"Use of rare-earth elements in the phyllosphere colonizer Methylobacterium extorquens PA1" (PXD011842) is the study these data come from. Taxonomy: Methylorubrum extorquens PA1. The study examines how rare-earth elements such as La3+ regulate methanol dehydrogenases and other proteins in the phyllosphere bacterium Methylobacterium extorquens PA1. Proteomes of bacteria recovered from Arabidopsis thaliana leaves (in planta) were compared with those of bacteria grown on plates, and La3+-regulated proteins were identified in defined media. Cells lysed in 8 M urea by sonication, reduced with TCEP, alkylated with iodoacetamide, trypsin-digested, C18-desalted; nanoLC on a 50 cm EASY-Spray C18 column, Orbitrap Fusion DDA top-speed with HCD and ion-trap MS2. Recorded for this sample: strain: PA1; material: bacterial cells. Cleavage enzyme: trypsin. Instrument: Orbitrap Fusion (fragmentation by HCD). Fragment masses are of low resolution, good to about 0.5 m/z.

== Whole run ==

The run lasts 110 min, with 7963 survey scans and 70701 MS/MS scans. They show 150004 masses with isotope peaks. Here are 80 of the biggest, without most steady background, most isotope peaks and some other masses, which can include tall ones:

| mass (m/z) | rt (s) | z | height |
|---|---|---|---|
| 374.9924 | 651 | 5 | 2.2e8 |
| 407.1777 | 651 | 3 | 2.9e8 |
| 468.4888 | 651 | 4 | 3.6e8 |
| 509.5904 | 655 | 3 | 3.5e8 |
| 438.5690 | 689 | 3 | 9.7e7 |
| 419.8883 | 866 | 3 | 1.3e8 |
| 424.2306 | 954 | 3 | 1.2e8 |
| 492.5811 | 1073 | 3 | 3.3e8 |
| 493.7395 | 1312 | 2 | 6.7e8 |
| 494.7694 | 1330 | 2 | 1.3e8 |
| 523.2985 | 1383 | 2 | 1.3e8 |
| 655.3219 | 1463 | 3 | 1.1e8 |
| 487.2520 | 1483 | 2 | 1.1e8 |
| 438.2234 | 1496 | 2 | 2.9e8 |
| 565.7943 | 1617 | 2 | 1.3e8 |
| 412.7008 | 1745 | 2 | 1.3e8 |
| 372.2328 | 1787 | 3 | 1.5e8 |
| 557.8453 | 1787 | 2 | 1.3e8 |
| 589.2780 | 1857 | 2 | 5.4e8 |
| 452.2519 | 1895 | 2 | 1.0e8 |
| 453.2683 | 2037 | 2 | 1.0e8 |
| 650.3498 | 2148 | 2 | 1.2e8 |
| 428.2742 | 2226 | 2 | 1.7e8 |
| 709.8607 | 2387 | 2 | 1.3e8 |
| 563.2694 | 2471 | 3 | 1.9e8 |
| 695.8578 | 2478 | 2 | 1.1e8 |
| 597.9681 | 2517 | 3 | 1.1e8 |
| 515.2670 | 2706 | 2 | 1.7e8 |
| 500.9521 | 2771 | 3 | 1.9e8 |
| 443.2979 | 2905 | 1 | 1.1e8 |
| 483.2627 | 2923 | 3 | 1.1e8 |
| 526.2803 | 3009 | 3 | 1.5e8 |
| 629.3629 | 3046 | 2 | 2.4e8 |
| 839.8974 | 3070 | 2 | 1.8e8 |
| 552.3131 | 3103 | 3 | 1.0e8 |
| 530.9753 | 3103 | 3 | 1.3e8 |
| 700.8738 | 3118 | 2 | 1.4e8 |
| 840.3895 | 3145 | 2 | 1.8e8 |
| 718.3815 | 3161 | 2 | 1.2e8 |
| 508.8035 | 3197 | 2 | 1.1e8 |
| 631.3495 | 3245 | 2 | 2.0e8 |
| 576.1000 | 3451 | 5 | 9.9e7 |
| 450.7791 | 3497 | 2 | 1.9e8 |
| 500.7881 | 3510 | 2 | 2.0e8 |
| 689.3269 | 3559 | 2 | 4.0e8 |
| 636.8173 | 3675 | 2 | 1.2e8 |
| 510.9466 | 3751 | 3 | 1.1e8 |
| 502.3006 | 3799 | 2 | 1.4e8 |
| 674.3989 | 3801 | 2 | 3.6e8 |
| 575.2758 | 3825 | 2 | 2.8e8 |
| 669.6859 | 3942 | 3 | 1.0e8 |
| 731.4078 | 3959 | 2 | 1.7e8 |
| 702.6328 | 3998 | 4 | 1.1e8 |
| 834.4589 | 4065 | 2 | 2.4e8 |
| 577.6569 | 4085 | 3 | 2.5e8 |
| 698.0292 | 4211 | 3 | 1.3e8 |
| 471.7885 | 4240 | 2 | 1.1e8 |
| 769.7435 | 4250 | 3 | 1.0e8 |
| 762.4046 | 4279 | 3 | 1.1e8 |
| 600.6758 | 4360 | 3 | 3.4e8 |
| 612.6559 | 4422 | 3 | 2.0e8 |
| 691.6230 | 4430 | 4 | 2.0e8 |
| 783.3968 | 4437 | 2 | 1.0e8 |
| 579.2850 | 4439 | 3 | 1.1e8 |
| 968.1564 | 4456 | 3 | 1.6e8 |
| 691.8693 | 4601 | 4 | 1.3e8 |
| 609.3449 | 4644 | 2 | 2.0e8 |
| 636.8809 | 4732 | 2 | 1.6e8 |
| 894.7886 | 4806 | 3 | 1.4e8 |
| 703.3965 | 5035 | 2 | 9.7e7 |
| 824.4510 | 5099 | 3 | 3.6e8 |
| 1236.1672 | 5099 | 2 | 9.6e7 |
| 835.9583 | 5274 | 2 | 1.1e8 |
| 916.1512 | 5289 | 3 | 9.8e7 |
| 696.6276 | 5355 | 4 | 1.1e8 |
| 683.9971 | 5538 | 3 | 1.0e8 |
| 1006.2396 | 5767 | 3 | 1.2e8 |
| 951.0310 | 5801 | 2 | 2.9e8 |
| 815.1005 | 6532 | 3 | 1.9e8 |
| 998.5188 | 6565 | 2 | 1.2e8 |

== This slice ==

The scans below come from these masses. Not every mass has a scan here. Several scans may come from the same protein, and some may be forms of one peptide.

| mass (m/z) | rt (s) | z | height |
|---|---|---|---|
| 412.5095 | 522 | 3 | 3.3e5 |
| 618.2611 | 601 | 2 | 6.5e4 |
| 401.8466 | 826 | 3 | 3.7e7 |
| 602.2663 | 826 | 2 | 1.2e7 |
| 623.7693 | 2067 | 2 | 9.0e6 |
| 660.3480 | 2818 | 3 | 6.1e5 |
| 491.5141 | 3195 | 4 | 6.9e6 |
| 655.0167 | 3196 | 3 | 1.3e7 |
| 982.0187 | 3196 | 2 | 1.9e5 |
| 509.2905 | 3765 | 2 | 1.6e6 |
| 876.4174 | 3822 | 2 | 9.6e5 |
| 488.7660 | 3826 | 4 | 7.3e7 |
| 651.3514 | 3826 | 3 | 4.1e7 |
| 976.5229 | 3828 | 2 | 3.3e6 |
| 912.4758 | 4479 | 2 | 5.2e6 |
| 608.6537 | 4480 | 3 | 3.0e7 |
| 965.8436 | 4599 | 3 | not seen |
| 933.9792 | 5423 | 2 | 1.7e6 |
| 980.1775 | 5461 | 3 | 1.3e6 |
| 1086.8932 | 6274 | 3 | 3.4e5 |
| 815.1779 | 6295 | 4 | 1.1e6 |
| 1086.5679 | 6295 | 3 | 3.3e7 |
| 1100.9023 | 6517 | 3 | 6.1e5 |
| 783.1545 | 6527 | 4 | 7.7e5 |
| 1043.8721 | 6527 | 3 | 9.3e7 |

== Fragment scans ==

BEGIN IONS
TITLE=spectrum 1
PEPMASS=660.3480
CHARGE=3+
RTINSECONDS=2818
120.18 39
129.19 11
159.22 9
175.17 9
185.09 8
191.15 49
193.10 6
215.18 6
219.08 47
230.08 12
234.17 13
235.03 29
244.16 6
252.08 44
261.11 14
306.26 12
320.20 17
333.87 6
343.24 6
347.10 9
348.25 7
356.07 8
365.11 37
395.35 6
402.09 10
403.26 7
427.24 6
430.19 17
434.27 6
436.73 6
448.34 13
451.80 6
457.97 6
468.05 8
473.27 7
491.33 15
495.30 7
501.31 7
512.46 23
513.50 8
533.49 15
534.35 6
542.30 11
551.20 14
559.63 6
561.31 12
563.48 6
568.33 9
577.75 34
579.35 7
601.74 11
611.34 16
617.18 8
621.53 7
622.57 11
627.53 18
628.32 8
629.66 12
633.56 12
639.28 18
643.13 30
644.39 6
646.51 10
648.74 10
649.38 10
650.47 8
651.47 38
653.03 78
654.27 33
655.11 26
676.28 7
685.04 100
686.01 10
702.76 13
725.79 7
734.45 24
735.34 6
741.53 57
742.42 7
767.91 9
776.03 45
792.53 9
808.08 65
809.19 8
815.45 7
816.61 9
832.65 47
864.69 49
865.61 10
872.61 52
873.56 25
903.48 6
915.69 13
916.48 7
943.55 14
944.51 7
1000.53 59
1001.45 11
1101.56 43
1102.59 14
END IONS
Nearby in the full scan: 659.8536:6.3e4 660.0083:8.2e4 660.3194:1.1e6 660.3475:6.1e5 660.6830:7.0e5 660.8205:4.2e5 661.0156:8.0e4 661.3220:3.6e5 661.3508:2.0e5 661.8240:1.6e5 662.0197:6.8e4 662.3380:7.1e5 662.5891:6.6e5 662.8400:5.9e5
Peptide call: NHLFVPGPTNIPDRVM[Oxidation]R (0.70) / NHLFVP[Oxidation]GPTNIPDRVMR (0.25)
Protein: Serine--glyoxylate aminotransferase (KEC54_10185, A0AAX3WMZ9, Methylorubrum extorquens)
Annotated peaks for the leading candidate: y1+ 175.17, y6++ 395.35, y7++ 451.80, y9++ 559.63, y12++ 685.04, y13++ 734.45, y14++ 808.08, y15++ 864.69, y16+++ 622.57, b2+ 252.08, b3+ 365.11, b4+ 512.46, b5+ 611.34, b5++ 306.26, b12++ 644.39, b2-H2O+ 234.17, b4-NH3+ 495.30, immonium F 120.18, b4+ M+1 513.50

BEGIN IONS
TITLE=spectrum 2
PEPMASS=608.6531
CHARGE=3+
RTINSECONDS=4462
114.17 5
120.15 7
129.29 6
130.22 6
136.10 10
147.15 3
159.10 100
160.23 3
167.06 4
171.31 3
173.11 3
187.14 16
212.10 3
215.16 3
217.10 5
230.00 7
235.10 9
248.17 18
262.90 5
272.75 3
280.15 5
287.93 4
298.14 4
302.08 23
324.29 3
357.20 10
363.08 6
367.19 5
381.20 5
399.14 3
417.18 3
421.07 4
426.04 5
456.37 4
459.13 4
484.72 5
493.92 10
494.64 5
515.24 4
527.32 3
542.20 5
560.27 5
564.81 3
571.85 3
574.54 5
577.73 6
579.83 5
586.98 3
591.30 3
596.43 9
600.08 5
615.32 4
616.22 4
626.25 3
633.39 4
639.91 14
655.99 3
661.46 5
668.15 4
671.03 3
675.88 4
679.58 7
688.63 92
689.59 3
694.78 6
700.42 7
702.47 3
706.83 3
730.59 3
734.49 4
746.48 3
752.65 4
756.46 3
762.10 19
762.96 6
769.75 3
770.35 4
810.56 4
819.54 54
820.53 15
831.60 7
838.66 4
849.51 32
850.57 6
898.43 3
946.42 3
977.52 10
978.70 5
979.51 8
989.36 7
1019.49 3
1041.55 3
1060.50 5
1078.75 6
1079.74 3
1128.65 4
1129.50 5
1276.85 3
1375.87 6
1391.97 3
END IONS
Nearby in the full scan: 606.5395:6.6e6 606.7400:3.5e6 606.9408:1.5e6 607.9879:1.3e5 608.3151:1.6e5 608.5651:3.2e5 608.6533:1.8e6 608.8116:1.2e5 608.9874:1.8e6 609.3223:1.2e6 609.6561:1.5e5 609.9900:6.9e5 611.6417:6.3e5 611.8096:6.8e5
Peptide call: SVDFPSLTKPLFEDTK (0.99)
Protein: Serine--glyoxylate aminotransferase (KEC54_10185, A0AAX3WMZ9, Methylorubrum extorquens)
Annotated peaks: y1+ 147.15, y2+ 248.17, y3+ 363.08, y7+ 849.51, y8+ 977.52, y10++ 596.43, y11++ 639.91, y12+ 1375.87, y12++ 688.63, y13++ 762.10, y14++ 819.54, b2+ 187.14, b3+ 302.08, b6+ 633.39, b7+ 746.48, b6-H2O+ 615.32, a2+ 159.10, immonium F 120.15, y7+ M+1 850.57, y8+ M+1 978.70

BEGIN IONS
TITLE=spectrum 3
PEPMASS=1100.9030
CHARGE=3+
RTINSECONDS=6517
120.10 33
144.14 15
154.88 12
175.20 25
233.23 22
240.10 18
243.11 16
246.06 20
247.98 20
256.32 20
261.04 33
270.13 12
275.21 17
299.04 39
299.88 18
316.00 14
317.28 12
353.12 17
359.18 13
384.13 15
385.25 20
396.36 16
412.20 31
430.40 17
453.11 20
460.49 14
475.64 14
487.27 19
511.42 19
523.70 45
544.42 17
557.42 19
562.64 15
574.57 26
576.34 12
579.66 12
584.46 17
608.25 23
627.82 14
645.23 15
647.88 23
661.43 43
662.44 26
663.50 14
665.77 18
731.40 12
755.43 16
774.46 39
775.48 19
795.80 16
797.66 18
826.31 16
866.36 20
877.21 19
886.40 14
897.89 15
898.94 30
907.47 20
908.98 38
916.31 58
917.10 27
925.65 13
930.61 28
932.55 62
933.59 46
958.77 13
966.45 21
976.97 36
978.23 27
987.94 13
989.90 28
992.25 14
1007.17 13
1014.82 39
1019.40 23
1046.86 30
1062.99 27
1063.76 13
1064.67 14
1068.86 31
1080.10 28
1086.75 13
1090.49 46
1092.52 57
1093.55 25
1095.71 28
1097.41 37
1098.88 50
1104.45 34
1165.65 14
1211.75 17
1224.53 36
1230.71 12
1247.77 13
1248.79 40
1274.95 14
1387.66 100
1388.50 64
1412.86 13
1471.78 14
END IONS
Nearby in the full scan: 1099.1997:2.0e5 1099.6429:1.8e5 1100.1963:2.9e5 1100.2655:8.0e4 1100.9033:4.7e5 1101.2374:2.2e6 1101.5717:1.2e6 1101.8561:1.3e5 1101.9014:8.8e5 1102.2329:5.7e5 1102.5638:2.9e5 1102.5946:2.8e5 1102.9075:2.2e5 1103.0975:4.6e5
Peptide call: [Carbamyl]-KVFGSTEGTIFLFPASGTGIWESALSNTLAR (0.65) / K[Carbamyl]VFGSTEGTIFLFPASGTGIWESALSNTLAR (0.20)
Protein: Serine--glyoxylate aminotransferase (KEC54_10185, A0AAX3WMZ9, Methylorubrum extorquens)
Annotated peaks for the leading candidate: y1+ 175.20, y2+ 246.06, y3+ 359.18, y4+ 460.49, y6+ 661.43, y7+ 774.46, y9+ 932.55, y11+ 1247.77, y18++ 916.31, y19++ 989.90, b28++ 1471.78, y5-NH3+ 557.42, y11-NH3+ 1230.71, a1+ 144.14, a2+ 243.11, immonium F 120.10, y7+ M+1 775.48, y9+ M+1 933.59

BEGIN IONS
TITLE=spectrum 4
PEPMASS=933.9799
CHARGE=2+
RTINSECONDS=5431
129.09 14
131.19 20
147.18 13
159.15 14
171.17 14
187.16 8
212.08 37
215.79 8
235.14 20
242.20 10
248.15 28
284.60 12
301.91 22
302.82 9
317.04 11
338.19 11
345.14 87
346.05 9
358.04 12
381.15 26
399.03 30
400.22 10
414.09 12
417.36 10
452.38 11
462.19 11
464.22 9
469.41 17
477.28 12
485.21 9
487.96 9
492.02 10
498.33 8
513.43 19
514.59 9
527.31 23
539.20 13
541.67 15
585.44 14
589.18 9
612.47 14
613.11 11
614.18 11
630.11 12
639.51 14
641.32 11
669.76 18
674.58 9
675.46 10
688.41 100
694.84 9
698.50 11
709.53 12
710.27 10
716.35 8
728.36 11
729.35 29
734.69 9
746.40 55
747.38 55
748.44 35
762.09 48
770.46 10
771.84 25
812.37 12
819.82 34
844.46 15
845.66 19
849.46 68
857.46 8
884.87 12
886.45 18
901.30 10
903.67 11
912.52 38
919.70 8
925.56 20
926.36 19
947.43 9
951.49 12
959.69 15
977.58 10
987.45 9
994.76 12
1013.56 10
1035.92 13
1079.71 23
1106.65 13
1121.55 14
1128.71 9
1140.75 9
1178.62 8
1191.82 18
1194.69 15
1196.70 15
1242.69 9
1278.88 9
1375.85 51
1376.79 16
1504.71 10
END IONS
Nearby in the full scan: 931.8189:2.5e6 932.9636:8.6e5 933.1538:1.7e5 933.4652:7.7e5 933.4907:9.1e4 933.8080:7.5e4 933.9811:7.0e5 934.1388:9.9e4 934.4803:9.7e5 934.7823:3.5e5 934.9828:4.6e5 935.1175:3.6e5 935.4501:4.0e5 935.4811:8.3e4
Relative to scan 2, this peptide measures about 43.01 Da heavier. Shared peaks include scan 2's y1+, y2+, y7+, y8+, y12+, y13++ and y14++. Shifted by that mass: scan 2's b3+ to 345.14.
Peptide call: [Carbamyl]-SVDFPSLTKPLFEDTK (0.90)
Protein: Serine--glyoxylate aminotransferase (KEC54_10185, A0AAX3WMZ9, Methylorubrum extorquens)
Annotated peaks: y1+ 147.18, y2+ 248.15, y5+ 639.51, y7+ 849.46, y8+ 977.58, y10+ 1191.82, y11+ 1278.88, y12+ 1375.85, y13++ 762.09, y14++ 819.82, b1+ 131.19, b3+ 345.14, b5+ 589.18, b13+ 1504.71, y1-H2O+ 129.09, b2-H2O+ 212.08, a4+ 464.22, y12++ or b12++ 688.41, y12+ M+1 1376.79

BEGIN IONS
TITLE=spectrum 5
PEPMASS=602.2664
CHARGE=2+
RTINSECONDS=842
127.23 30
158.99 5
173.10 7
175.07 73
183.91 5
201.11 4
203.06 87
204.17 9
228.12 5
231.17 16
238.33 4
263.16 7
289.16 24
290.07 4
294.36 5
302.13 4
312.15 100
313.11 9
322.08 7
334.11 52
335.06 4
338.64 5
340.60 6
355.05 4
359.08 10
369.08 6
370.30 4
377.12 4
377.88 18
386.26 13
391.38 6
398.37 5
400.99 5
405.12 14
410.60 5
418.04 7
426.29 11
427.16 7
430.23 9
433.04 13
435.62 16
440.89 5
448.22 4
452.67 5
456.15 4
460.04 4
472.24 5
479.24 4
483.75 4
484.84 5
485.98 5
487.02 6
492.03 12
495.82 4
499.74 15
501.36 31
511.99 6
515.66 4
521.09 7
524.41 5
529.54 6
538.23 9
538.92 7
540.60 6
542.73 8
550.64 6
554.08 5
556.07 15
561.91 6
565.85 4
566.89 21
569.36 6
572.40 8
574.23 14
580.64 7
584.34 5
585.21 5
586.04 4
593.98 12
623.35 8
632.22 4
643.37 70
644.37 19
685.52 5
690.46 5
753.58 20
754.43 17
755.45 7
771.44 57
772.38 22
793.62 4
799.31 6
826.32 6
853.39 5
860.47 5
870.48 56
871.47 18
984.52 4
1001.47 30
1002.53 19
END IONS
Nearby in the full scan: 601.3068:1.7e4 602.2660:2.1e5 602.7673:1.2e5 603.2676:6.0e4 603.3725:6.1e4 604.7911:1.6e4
Peptide call: AMMVQSEDHR (0.99)
Protein: Serine--glyoxylate aminotransferase (KEC54_10185, A0AAX3WMZ9, Methylorubrum extorquens)
Annotated peaks: y2+ 312.15, y5+ 643.37, y6+ 771.44, y6++ 386.26, y7+ 870.48, y7++ 435.62, y8+ 1001.47, y8++ 501.36, y9++ 566.89, b2+ 203.06, b3+ 334.11, b4+ 433.04, y4-H2O+ 538.23, y7-NH3+ 853.39, a4+ 405.12, y1+ or a2+ 175.07, y5+ M+1 644.37, y6+ M+1 772.38, y7+ M+1 871.47, y8+ M+1 1002.53

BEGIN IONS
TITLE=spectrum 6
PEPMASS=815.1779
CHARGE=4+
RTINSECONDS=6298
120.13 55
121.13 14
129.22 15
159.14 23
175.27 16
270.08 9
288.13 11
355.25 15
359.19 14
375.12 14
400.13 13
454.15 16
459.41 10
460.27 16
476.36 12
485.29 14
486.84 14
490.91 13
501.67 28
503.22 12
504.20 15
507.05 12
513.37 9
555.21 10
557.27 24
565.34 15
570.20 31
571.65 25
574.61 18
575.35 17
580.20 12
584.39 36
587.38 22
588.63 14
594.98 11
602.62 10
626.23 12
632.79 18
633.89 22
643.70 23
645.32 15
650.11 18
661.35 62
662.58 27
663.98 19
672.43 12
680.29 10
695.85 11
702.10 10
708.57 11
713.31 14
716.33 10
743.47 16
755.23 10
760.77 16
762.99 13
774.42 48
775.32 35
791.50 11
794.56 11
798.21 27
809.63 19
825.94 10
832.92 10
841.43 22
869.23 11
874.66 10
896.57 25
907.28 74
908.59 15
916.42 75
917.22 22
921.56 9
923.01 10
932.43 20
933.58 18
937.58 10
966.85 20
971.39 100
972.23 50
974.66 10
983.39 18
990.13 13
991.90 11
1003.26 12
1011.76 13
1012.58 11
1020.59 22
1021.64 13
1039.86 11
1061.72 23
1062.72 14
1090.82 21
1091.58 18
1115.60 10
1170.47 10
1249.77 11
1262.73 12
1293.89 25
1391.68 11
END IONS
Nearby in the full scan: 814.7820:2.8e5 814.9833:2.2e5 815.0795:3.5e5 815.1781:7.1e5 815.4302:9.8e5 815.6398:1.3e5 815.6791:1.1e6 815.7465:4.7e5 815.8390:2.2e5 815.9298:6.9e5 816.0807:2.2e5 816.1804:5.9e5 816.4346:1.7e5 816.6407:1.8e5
Peptide call: KVFGSTEGTIFLFPASGTGIWESALSNTLAR (0.99)
Protein: Serine--glyoxylate aminotransferase (KEC54_10185, A0AAX3WMZ9, Methylorubrum extorquens)
Annotated peaks: y1+ 175.27, y3+ 359.19, y4+ 460.27, y6+ 661.35, y7+ 774.42, y9+ 932.43, y10+ 1061.72, y18++ 916.42, b9+ 907.28, b10+ 1020.59, b11++ 584.39, b14++ 762.99, y5-NH3+ 557.27, b12-H2O+ 1262.73, b3+ or b7++ 375.12, immonium F 120.13, immonium W 159.14, b10+ M+1 1021.64, y10+ M+1 1062.72

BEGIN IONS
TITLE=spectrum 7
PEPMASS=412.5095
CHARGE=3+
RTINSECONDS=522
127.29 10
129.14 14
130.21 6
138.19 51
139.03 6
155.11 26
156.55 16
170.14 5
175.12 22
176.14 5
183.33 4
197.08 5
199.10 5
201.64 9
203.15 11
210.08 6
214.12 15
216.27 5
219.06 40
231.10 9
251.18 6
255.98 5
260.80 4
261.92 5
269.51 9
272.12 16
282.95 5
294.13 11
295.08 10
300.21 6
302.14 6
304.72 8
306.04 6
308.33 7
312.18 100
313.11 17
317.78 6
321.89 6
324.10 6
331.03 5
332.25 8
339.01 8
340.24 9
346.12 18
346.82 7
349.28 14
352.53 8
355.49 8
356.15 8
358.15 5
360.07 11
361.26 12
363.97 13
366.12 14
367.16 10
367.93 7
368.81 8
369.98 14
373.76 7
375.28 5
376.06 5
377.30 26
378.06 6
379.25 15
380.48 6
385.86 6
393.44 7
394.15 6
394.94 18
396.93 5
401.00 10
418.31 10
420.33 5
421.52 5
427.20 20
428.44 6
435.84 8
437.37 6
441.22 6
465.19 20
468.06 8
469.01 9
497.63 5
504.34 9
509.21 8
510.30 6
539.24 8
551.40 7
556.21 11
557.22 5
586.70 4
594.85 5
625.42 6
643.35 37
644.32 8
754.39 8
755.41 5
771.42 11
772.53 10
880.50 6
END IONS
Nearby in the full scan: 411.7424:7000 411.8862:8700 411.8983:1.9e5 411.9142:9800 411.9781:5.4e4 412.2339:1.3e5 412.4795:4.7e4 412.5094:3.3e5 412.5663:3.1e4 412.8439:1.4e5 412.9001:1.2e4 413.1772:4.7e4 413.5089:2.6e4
Against scan 5, the neutral mass is about 31.99 Da heavier. Shared peaks include scan 5's y2+, y5+, y6+ and y7++. Shifted by that mass: scan 5's b3+ to 366.12, b4+ to 465.19.
Peptide call: AM[Oxidation]M[Oxidation]VQSEDHR (0.99)
Protein: Serine--glyoxylate aminotransferase (KEC54_10185, A0AAX3WMZ9, Methylorubrum extorquens)
Annotated peaks: y1+ 175.12, y2+ 312.18, y2++ 156.55, y3+ 427.20, y3++ 214.12, y4+ 556.21, y5+ 643.35, y6+ 771.42, y7++ 435.84, y8++ 509.21, b2+ 219.06, b3+ 366.12, b4+ 465.19, y2-H2O+ 294.13, y4-NH3+ 539.24, y6-H2O++ 377.30, y4+ M+1 557.22, y5+ M+1 644.32

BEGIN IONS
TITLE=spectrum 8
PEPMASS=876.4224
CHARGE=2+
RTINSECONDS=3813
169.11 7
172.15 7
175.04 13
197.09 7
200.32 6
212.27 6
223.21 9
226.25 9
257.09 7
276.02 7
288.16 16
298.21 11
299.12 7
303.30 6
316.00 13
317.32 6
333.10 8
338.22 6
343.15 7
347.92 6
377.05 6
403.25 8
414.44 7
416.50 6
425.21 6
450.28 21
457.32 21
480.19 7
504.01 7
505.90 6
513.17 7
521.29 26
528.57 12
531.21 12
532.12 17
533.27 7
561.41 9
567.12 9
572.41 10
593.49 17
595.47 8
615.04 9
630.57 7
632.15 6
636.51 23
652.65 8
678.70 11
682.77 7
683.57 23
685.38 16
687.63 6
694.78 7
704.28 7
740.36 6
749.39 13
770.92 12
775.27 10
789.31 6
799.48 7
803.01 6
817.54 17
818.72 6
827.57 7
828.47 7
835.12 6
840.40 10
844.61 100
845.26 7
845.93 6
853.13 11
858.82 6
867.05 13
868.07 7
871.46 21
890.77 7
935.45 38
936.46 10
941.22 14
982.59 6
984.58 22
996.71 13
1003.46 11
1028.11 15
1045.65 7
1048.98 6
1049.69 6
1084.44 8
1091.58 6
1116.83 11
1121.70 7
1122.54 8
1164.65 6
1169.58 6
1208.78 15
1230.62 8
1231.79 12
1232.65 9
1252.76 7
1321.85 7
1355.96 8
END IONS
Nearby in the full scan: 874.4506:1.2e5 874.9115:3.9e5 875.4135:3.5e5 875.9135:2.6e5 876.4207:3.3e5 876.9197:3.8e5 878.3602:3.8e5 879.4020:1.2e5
Peptide call: FGQFSHLWIDM[Oxidation]AQR (0.99)
Protein: Serine--glyoxylate aminotransferase (KEC54_10185, A0AAX3WMZ9, Methylorubrum extorquens)
Annotated peaks: y1+ 175.04, y2+ 303.30, y4+ 521.29, y5+ 636.51, y6+ 749.39, y7+ 935.45, y9++ 593.49, y13++ 803.01, b3+ 333.10, b4+ 480.19, b5+ 567.12, b6+ 704.28, b7+ 817.54, b8+ 1003.46, b9+ 1116.83, b10+ 1231.79, b3-NH3+ 316.00, b7-H2O+ 799.48, b7+ M+1 818.72, y7+ M+1 936.46, b10+ M+1 1232.65

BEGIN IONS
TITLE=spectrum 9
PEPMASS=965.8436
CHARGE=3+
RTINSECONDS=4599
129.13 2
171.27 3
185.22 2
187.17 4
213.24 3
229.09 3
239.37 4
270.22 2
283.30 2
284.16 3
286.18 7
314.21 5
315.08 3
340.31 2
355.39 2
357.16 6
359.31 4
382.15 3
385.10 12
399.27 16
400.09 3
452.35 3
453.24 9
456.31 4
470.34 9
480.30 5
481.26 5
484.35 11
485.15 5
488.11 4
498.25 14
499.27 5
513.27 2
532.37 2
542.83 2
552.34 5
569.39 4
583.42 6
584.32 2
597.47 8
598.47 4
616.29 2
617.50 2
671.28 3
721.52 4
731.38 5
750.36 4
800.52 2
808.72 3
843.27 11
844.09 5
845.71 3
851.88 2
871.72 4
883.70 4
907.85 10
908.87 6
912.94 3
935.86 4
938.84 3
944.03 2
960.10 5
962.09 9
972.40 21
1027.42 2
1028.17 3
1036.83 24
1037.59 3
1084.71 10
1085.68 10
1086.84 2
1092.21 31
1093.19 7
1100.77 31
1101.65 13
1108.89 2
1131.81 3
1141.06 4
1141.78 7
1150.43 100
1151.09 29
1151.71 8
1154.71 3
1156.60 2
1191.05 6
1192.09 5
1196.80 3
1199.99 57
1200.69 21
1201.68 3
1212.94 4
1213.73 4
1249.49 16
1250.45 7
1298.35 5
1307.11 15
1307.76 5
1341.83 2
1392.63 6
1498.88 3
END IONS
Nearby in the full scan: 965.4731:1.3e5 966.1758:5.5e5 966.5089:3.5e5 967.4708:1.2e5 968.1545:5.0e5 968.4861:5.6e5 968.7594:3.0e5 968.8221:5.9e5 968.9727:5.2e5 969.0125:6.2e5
Peptide call: LGLDVVVQEEEWGTGAKPEKIEEALR (0.99)
Protein: Serine--glyoxylate aminotransferase (KEC54_10185, A0AAX3WMZ9, Methylorubrum extorquens)
Annotated peaks: y3+ 359.31, y9+ 1084.71, y13++ 721.52, y14+ 1498.88, y15++ 843.27, y16++ 907.85, y17++ 972.40, y18++ 1036.83, y19++ 1100.77, y20++ 1150.43, y21++ 1199.99, y22++ 1249.49, y23++ 1307.11, b2+ 171.27, b3+ 284.16, b4+ 399.27, b5+ 498.25, b6+ 597.47, b5-H2O+ 480.30, y4-H2O+ or a5+ 470.34, b4+ M+1 400.09, b5+ M+1 499.27, b6+ M+1 598.47

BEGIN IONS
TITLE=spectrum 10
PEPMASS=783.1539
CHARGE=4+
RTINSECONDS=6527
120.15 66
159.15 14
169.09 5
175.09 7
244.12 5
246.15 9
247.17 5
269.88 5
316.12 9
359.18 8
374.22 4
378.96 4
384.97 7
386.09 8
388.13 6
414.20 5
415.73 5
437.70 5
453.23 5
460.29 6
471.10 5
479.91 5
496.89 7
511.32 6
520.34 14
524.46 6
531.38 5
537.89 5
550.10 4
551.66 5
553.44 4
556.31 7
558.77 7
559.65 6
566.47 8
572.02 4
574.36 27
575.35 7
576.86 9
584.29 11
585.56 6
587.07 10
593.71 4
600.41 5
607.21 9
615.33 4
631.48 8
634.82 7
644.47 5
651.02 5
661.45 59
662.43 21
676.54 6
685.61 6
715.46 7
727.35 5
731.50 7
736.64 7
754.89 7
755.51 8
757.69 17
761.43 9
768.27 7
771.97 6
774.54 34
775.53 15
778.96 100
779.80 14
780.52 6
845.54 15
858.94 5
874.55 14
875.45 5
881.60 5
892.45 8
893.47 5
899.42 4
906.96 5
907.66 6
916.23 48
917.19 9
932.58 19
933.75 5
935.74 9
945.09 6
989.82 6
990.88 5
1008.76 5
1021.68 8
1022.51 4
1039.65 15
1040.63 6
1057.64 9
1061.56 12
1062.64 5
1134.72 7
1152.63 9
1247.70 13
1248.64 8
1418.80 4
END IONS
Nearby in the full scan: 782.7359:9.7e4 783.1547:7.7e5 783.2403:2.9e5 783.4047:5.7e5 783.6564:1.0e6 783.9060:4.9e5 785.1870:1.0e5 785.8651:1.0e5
Against scan 6, the neutral mass is about 128.10 Da lighter. The peaks in common include that scan's y1+, y4+, y6+, y7+, y9+, y10+ and y18++. Shifted by that mass, divided by the ion's charge: that scan's b10+ to 892.45 (b9+ here), b11++ to 520.34 (b10++ here).
Peptide call: VFGSTEGTIFLFPASGTGIWESALSNTLAR (0.99)
Protein: Serine--glyoxylate aminotransferase (KEC54_10185, A0AAX3WMZ9, Methylorubrum extorquens)
Annotated peaks: y1+ 175.09, y2+ 246.15, y4+ 460.29, y5+ 574.36, y6+ 661.45, y7+ 774.54, y8+ 845.54, y9+ 932.58, y10+ 1061.56, y10++ 531.38, y11+ 1247.70, y18++ 916.23, b9+ 892.45, b10+ 1039.65, b10++ 520.34, b11+ 1152.63, b11++ 576.86, b8-H2O+ 761.43, b9-H2O+ 874.55, precursor-H2O++++ 778.96, immonium F 120.15, immonium W 159.15, y5+ M+1 575.35, y6+ M+1 662.43, y7+ M+1 775.53, b9-H2O+ M+1 875.45, b9+ M+1 893.47, y9+ M+1 933.75, b10+ M+1 1040.63, y10+ M+1 1062.64, y11+ M+1 1248.64

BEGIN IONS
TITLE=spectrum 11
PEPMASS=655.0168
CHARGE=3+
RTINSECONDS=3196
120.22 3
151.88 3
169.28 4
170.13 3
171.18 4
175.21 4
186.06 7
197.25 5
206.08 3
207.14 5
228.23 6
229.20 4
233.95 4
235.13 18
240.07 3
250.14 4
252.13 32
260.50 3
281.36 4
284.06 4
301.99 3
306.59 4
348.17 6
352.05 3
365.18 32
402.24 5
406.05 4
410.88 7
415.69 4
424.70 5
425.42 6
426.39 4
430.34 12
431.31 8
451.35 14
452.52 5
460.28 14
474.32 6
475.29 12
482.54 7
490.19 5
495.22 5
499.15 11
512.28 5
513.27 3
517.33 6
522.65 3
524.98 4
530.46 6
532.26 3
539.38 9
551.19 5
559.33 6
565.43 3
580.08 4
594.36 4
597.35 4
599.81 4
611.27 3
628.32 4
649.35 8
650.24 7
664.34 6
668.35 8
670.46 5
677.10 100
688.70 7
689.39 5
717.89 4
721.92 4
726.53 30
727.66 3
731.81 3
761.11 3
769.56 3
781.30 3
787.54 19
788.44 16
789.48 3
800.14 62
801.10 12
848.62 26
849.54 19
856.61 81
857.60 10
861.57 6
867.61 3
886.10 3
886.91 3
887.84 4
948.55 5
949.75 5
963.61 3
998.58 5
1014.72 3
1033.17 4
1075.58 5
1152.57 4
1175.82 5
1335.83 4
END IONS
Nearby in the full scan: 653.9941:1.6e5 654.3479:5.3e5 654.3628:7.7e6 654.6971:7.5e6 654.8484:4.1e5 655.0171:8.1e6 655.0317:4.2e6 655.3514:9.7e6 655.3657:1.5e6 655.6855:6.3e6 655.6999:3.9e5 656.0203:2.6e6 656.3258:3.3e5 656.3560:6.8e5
Peptide call: NHLFVPGPTNIPDRVMR (0.99)
Protein: Serine--glyoxylate aminotransferase (KEC54_10185, A0AAX3WMZ9, Methylorubrum extorquens)
Annotated peaks: y1+ 175.21, y10++ 599.81, y11++ 628.32, y12++ 677.10, y13++ 726.53, y14++ 800.14, y15++ 856.61, b2+ 252.13, b3+ 365.18, b4+ 512.28, b5+ 611.27, b9+ 963.61, b10++ 539.38, b2-NH3+ 235.13, b3-NH3+ 348.17, y12-NH3++ or y12-H2O++ 668.35, precursor-H2O+++ 649.35, immonium F 120.22

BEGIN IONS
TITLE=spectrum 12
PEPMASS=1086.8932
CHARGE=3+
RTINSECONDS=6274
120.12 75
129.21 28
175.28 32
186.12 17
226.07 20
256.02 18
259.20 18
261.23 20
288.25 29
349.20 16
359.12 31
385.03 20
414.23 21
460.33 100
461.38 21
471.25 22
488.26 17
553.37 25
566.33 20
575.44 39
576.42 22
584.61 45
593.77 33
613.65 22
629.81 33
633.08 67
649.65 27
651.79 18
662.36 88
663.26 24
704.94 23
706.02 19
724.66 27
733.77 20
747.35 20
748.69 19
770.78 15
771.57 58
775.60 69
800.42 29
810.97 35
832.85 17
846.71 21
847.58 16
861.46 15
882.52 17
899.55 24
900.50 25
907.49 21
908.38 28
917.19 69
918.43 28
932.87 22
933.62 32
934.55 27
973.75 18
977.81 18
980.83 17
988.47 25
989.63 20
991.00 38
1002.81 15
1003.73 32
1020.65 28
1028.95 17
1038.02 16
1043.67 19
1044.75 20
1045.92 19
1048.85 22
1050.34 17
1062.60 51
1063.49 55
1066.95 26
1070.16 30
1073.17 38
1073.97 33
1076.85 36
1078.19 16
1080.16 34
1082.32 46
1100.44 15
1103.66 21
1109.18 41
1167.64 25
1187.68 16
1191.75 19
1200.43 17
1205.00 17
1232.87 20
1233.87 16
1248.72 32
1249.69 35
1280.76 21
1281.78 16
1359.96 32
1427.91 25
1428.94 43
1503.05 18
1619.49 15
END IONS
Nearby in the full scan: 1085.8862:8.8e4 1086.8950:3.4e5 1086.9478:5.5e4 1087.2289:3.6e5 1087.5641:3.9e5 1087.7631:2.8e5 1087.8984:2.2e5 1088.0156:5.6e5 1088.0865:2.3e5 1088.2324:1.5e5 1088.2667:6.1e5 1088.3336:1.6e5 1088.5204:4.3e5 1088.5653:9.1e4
Compared with scan 6, the neutral mass is about 0.98 Da heavier. Shared peaks include scan 6's b9+, b10+, b11++, y1+, y3+ and y4+.
Peptide call: KVFGSTEGTIFLFPASGTGIWESALSN[Deamidated]TLAR (0.98)
Protein: Serine--glyoxylate aminotransferase (KEC54_10185, A0AAX3WMZ9, Methylorubrum extorquens)
Annotated peaks: y1+ 175.28, y3+ 359.12, y4+ 460.33, y5+ 575.44, y5++ 288.25, y6+ 662.36, y7+ 775.60, y9+ 933.62, y10+ 1062.60, y11+ 1248.72, b9+ 907.49, b10+ 1020.65, b11+ 1167.64, b11++ 584.61, b12+ 1280.76, b13+ 1427.91, b4-H2O+ 414.23, immonium F 120.12, y4+ M+1 461.38, y6+ M+1 663.26, b12+ M+1 1281.78

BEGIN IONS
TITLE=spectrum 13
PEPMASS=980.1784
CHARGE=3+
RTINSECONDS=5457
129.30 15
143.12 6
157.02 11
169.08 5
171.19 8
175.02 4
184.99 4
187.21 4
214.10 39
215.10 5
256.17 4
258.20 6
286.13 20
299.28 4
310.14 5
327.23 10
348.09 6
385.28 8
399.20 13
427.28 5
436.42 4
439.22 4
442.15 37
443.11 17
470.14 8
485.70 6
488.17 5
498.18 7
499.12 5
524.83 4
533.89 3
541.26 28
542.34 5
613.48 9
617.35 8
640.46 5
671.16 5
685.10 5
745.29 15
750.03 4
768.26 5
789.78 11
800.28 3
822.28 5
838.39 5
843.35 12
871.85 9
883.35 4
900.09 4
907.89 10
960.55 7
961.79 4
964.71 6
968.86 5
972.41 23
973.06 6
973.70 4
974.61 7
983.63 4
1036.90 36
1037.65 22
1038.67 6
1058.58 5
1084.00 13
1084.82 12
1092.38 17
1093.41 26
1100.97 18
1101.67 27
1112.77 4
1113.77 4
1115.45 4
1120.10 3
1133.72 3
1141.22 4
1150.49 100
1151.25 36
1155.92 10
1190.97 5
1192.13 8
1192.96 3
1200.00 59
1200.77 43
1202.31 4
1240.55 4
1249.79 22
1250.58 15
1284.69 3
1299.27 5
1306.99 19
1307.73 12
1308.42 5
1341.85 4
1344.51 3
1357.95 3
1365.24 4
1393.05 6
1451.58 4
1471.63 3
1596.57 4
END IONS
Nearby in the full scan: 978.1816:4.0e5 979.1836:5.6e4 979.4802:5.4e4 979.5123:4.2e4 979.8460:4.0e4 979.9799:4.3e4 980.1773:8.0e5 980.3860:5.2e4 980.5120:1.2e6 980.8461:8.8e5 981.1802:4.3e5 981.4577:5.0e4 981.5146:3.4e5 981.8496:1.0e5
Relative to scan 9, the neutral mass is about 43.00 Da heavier. The peaks in common include scan 9's y15++, y16++, y17++, y18++, y19++, y20++, y21++ and y23++. Moved by the same mass: scan 9's b2+ to 214.10, b3+ to 327.23, b4+ to 442.15, b5+ to 541.26, b6+ to 640.46.
Peptide call: [Carbamyl]-LGLDVVVQEEEWGTGAKPEKIEEALR (0.85)
Protein: Serine--glyoxylate aminotransferase (KEC54_10185, A0AAX3WMZ9, Methylorubrum extorquens)
Annotated peaks: y1+ 175.02, y4+ 488.17, y5+ 617.35, y15++ 843.35, y16++ 907.89, y17++ 972.41, y18++ 1036.90, y19++ 1100.97, y20++ 1150.49, y21++ 1200.00, y23++ 1306.99, y23+++ 871.85, b1+ 157.02, b2+ 214.10, b3+ 327.23, b4+ 442.15, b5+ 541.26, b6+ 640.46, a3+ 299.28, b5+ M+1 542.34

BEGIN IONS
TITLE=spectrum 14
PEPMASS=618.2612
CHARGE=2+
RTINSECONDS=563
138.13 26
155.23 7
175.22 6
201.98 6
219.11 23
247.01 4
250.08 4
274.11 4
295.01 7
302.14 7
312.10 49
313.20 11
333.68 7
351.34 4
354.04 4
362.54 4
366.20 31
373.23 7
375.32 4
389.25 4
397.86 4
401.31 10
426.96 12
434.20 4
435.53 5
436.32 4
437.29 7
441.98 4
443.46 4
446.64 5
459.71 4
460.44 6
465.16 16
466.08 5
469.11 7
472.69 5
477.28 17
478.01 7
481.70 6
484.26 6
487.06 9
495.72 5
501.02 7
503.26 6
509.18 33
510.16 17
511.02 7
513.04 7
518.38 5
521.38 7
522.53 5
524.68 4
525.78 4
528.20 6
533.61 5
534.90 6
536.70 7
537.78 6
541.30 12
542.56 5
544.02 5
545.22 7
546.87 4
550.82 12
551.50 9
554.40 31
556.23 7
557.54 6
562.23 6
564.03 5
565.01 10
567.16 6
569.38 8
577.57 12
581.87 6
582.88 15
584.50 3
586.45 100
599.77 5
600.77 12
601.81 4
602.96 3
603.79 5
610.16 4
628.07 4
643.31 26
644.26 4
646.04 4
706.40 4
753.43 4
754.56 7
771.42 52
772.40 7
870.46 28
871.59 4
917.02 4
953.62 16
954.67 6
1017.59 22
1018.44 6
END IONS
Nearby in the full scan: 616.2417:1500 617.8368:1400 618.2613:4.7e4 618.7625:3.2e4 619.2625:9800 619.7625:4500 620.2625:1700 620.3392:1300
Same neutral mass as scan 7, in a different charge state. The peaks in common include scan 7's b3+, b4+, y1+, y2+, y4+, y5+, y6+ and y8++.
Peptide call: AM[Oxidation]M[Oxidation]VQSEDHR (0.99)
Protein: Serine--glyoxylate aminotransferase (KEC54_10185, A0AAX3WMZ9, Methylorubrum extorquens)
Annotated peaks: y1+ 175.22, y2+ 312.10, y4+ 556.23, y5+ 643.31, y6+ 771.42, y7+ 870.46, y8+ 1017.59, y8++ 509.18, y9++ 582.88, b2+ 219.11, b3+ 366.20, b4+ 465.16, y6-H2O+ 753.43, a4+ 437.29, y7-H2O++ or y3+ 426.96, b4+ M+1 466.08, y5+ M+1 644.26, y6+ M+1 772.40, y7+ M+1 871.59, y8+ M+1 1018.44

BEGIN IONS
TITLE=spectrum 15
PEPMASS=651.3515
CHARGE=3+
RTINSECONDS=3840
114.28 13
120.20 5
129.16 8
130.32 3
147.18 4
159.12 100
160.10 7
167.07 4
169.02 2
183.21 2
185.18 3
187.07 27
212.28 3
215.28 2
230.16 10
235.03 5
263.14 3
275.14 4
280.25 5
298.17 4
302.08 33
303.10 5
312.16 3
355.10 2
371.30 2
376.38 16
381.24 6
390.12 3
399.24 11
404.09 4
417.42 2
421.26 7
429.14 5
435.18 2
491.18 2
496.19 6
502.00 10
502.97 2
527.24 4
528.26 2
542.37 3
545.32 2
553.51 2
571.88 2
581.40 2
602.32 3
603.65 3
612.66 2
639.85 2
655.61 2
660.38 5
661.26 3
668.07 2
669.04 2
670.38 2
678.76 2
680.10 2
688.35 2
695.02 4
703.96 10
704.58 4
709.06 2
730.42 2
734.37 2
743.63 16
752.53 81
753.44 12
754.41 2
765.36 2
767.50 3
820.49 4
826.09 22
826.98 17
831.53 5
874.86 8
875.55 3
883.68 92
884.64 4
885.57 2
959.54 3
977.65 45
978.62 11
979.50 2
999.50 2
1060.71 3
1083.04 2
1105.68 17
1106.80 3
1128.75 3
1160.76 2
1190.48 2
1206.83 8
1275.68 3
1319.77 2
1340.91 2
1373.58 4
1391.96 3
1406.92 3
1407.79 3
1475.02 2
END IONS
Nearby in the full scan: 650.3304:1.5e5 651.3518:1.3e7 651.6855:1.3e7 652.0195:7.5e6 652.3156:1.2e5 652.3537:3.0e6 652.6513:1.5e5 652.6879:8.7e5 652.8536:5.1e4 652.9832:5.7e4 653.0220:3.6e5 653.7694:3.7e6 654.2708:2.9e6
Against scan 2, this peptide measures about 128.10 Da heavier. Recurring here: that scan's b2+, b3+ and y1+. Shifted by that mass, divided by the ion's charge: that scan's y2+ to 376.38 (y3+ here), y7+ to 977.65 (y8+ here), y8+ to 1105.68 (y9+ here), y11++ to 703.96 (y12++ here), y12++ to 752.53 (y13++ here).
Peptide call: SVDFPSLTKPLFEDTKK (0.99)
Protein: Serine--glyoxylate aminotransferase (KEC54_10185, A0AAX3WMZ9, Methylorubrum extorquens)
Annotated peaks: y1+ 147.18, y2+ 275.14, y3+ 376.38, y6+ 767.50, y8+ 977.65, y9+ 1105.68, y9++ 553.51, y10+ 1206.83, y11+ 1319.77, y12+ 1406.92, y12++ 703.96, y13++ 752.53, y13+++ 502.00, y14++ 826.09, y15++ 883.68, b2+ 187.07, b3+ 302.08, y13-H2O++ 743.63, a2+ 159.12, immonium F 120.20, y8+ M+1 978.62, y9+ M+1 1106.80, y12+ M+1 1407.79

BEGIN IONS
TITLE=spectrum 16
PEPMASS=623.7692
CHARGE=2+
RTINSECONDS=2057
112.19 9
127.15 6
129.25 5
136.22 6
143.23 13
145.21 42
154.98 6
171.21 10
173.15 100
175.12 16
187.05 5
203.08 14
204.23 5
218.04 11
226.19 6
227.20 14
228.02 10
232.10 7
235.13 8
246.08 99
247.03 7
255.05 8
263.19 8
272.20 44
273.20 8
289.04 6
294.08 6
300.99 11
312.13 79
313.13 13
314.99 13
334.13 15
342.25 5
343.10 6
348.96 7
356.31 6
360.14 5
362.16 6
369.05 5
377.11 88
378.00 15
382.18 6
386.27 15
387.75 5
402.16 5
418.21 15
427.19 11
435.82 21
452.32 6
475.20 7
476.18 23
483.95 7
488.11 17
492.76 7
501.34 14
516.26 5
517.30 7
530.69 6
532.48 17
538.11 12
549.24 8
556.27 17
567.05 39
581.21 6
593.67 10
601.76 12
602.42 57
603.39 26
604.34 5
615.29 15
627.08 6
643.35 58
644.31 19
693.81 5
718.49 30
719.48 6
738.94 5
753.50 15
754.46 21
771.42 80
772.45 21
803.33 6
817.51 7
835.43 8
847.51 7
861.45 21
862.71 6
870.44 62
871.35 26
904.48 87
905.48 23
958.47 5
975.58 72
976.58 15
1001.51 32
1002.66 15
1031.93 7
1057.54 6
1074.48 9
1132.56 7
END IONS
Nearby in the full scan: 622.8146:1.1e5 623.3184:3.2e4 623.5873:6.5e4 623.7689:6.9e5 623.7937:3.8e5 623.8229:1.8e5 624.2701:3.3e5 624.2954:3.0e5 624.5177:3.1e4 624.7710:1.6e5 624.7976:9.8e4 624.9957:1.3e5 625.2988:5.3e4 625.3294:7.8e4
Compared with scan 5, the neutral mass is about 43.01 Da heavier. Recurring here: scan 5's y5+, y6+, y6++, y7+, y7++, y8+, y8++ and y9++. Shifted by that mass: scan 5's b2+ to 246.08, b3+ to 377.11, b4+ to 476.18.
Peptide call: [Carbamyl]-AMMVQSEDHR (0.85)
Protein: Serine--glyoxylate aminotransferase (KEC54_10185, A0AAX3WMZ9, Methylorubrum extorquens)
Annotated peaks: y1+ 175.12, y2+ 312.13, y3+ 427.19, y4+ 556.27, y5+ 643.35, y6+ 771.42, y6++ 386.27, y7+ 870.44, y7++ 435.82, y8+ 1001.51, y8++ 501.34, y9+ 1132.56, y9++ 567.05, b2+ 246.08, b3+ 377.11, b4+ 476.18, b7-NH3+ 803.33, a2+ 218.04, b3+ M+1 378.00, y5+ M+1 644.31, y6+ M+1 772.45, y7+ M+1 871.35, y8+ M+1 1002.66

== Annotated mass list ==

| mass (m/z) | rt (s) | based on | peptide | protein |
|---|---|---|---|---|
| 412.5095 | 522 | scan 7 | AM[Oxidation]M[Oxidation]VQSEDHR | Serine--glyoxylate aminotransferase (A0AAX3WMZ9) |
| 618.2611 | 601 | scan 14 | AM[Oxidation]M[Oxidation]VQSEDHR | Serine--glyoxylate aminotransferase (A0AAX3WMZ9) |
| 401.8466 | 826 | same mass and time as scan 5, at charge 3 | AMMVQSEDHR | Serine--glyoxylate aminotransferase (A0AAX3WMZ9) |
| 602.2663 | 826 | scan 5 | AMMVQSEDHR | Serine--glyoxylate aminotransferase (A0AAX3WMZ9) |
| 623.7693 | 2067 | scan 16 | [Carbamyl]-AMMVQSEDHR | Serine--glyoxylate aminotransferase (A0AAX3WMZ9) |
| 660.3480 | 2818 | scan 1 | NHLFVPGPTNIPDRVM[Oxidation]R (site uncertain) | Serine--glyoxylate aminotransferase (A0AAX3WMZ9) |
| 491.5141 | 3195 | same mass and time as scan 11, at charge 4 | NHLFVPGPTNIPDRVMR | Serine--glyoxylate aminotransferase (A0AAX3WMZ9) |
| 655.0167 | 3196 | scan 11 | NHLFVPGPTNIPDRVMR | Serine--glyoxylate aminotransferase (A0AAX3WMZ9) |
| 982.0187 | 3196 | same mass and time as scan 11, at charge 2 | NHLFVPGPTNIPDRVMR | Serine--glyoxylate aminotransferase (A0AAX3WMZ9) |
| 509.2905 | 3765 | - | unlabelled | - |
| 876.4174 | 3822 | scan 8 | FGQFSHLWIDM[Oxidation]AQR | Serine--glyoxylate aminotransferase (A0AAX3WMZ9) |
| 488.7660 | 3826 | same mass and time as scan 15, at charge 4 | SVDFPSLTKPLFEDTKK | Serine--glyoxylate aminotransferase (A0AAX3WMZ9) |
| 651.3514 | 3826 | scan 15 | SVDFPSLTKPLFEDTKK | Serine--glyoxylate aminotransferase (A0AAX3WMZ9) |
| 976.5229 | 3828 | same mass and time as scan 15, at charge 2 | SVDFPSLTKPLFEDTKK | Serine--glyoxylate aminotransferase (A0AAX3WMZ9) |
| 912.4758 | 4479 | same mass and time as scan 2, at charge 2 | SVDFPSLTKPLFEDTK | Serine--glyoxylate aminotransferase (A0AAX3WMZ9) |
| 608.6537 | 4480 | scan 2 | SVDFPSLTKPLFEDTK | Serine--glyoxylate aminotransferase (A0AAX3WMZ9) |
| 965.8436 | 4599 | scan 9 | LGLDVVVQEEEWGTGAKPEKIEEALR | Serine--glyoxylate aminotransferase (A0AAX3WMZ9) |
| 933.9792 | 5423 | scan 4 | [Carbamyl]-SVDFPSLTKPLFEDTK | Serine--glyoxylate aminotransferase (A0AAX3WMZ9) |
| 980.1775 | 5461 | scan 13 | [Carbamyl]-LGLDVVVQEEEWGTGAKPEKIEEALR | Serine--glyoxylate aminotransferase (A0AAX3WMZ9) |
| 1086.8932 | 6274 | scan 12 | KVFGSTEGTIFLFPASGTGIWESALSN[Deamidated]TLAR | Serine--glyoxylate aminotransferase (A0AAX3WMZ9) |
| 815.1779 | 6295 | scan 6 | KVFGSTEGTIFLFPASGTGIWESALSNTLAR | Serine--glyoxylate aminotransferase (A0AAX3WMZ9) |
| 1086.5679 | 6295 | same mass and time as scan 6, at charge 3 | KVFGSTEGTIFLFPASGTGIWESALSNTLAR | Serine--glyoxylate aminotransferase (A0AAX3WMZ9) |
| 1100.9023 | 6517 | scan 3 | [Carbamyl]-KVFGSTEGTIFLFPASGTGIWESALSNTLAR (site uncertain) | Serine--glyoxylate aminotransferase (A0AAX3WMZ9) |
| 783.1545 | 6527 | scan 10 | VFGSTEGTIFLFPASGTGIWESALSNTLAR | Serine--glyoxylate aminotransferase (A0AAX3WMZ9) |
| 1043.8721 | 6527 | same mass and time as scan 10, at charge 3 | VFGSTEGTIFLFPASGTGIWESALSNTLAR | Serine--glyoxylate aminotransferase (A0AAX3WMZ9) |

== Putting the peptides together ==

- Scans 1, 2, 3, 4, 5, 6, 7, 8, 9, 10, 11, 12, 13, 14, 15 and 16: 8 peptides of Serine--glyoxylate aminotransferase (KEC54_10185, A0AAX3WMZ9, Methylorubrum extorquens). These scans cover residues 10-83 and 92-131 of its 402 residues.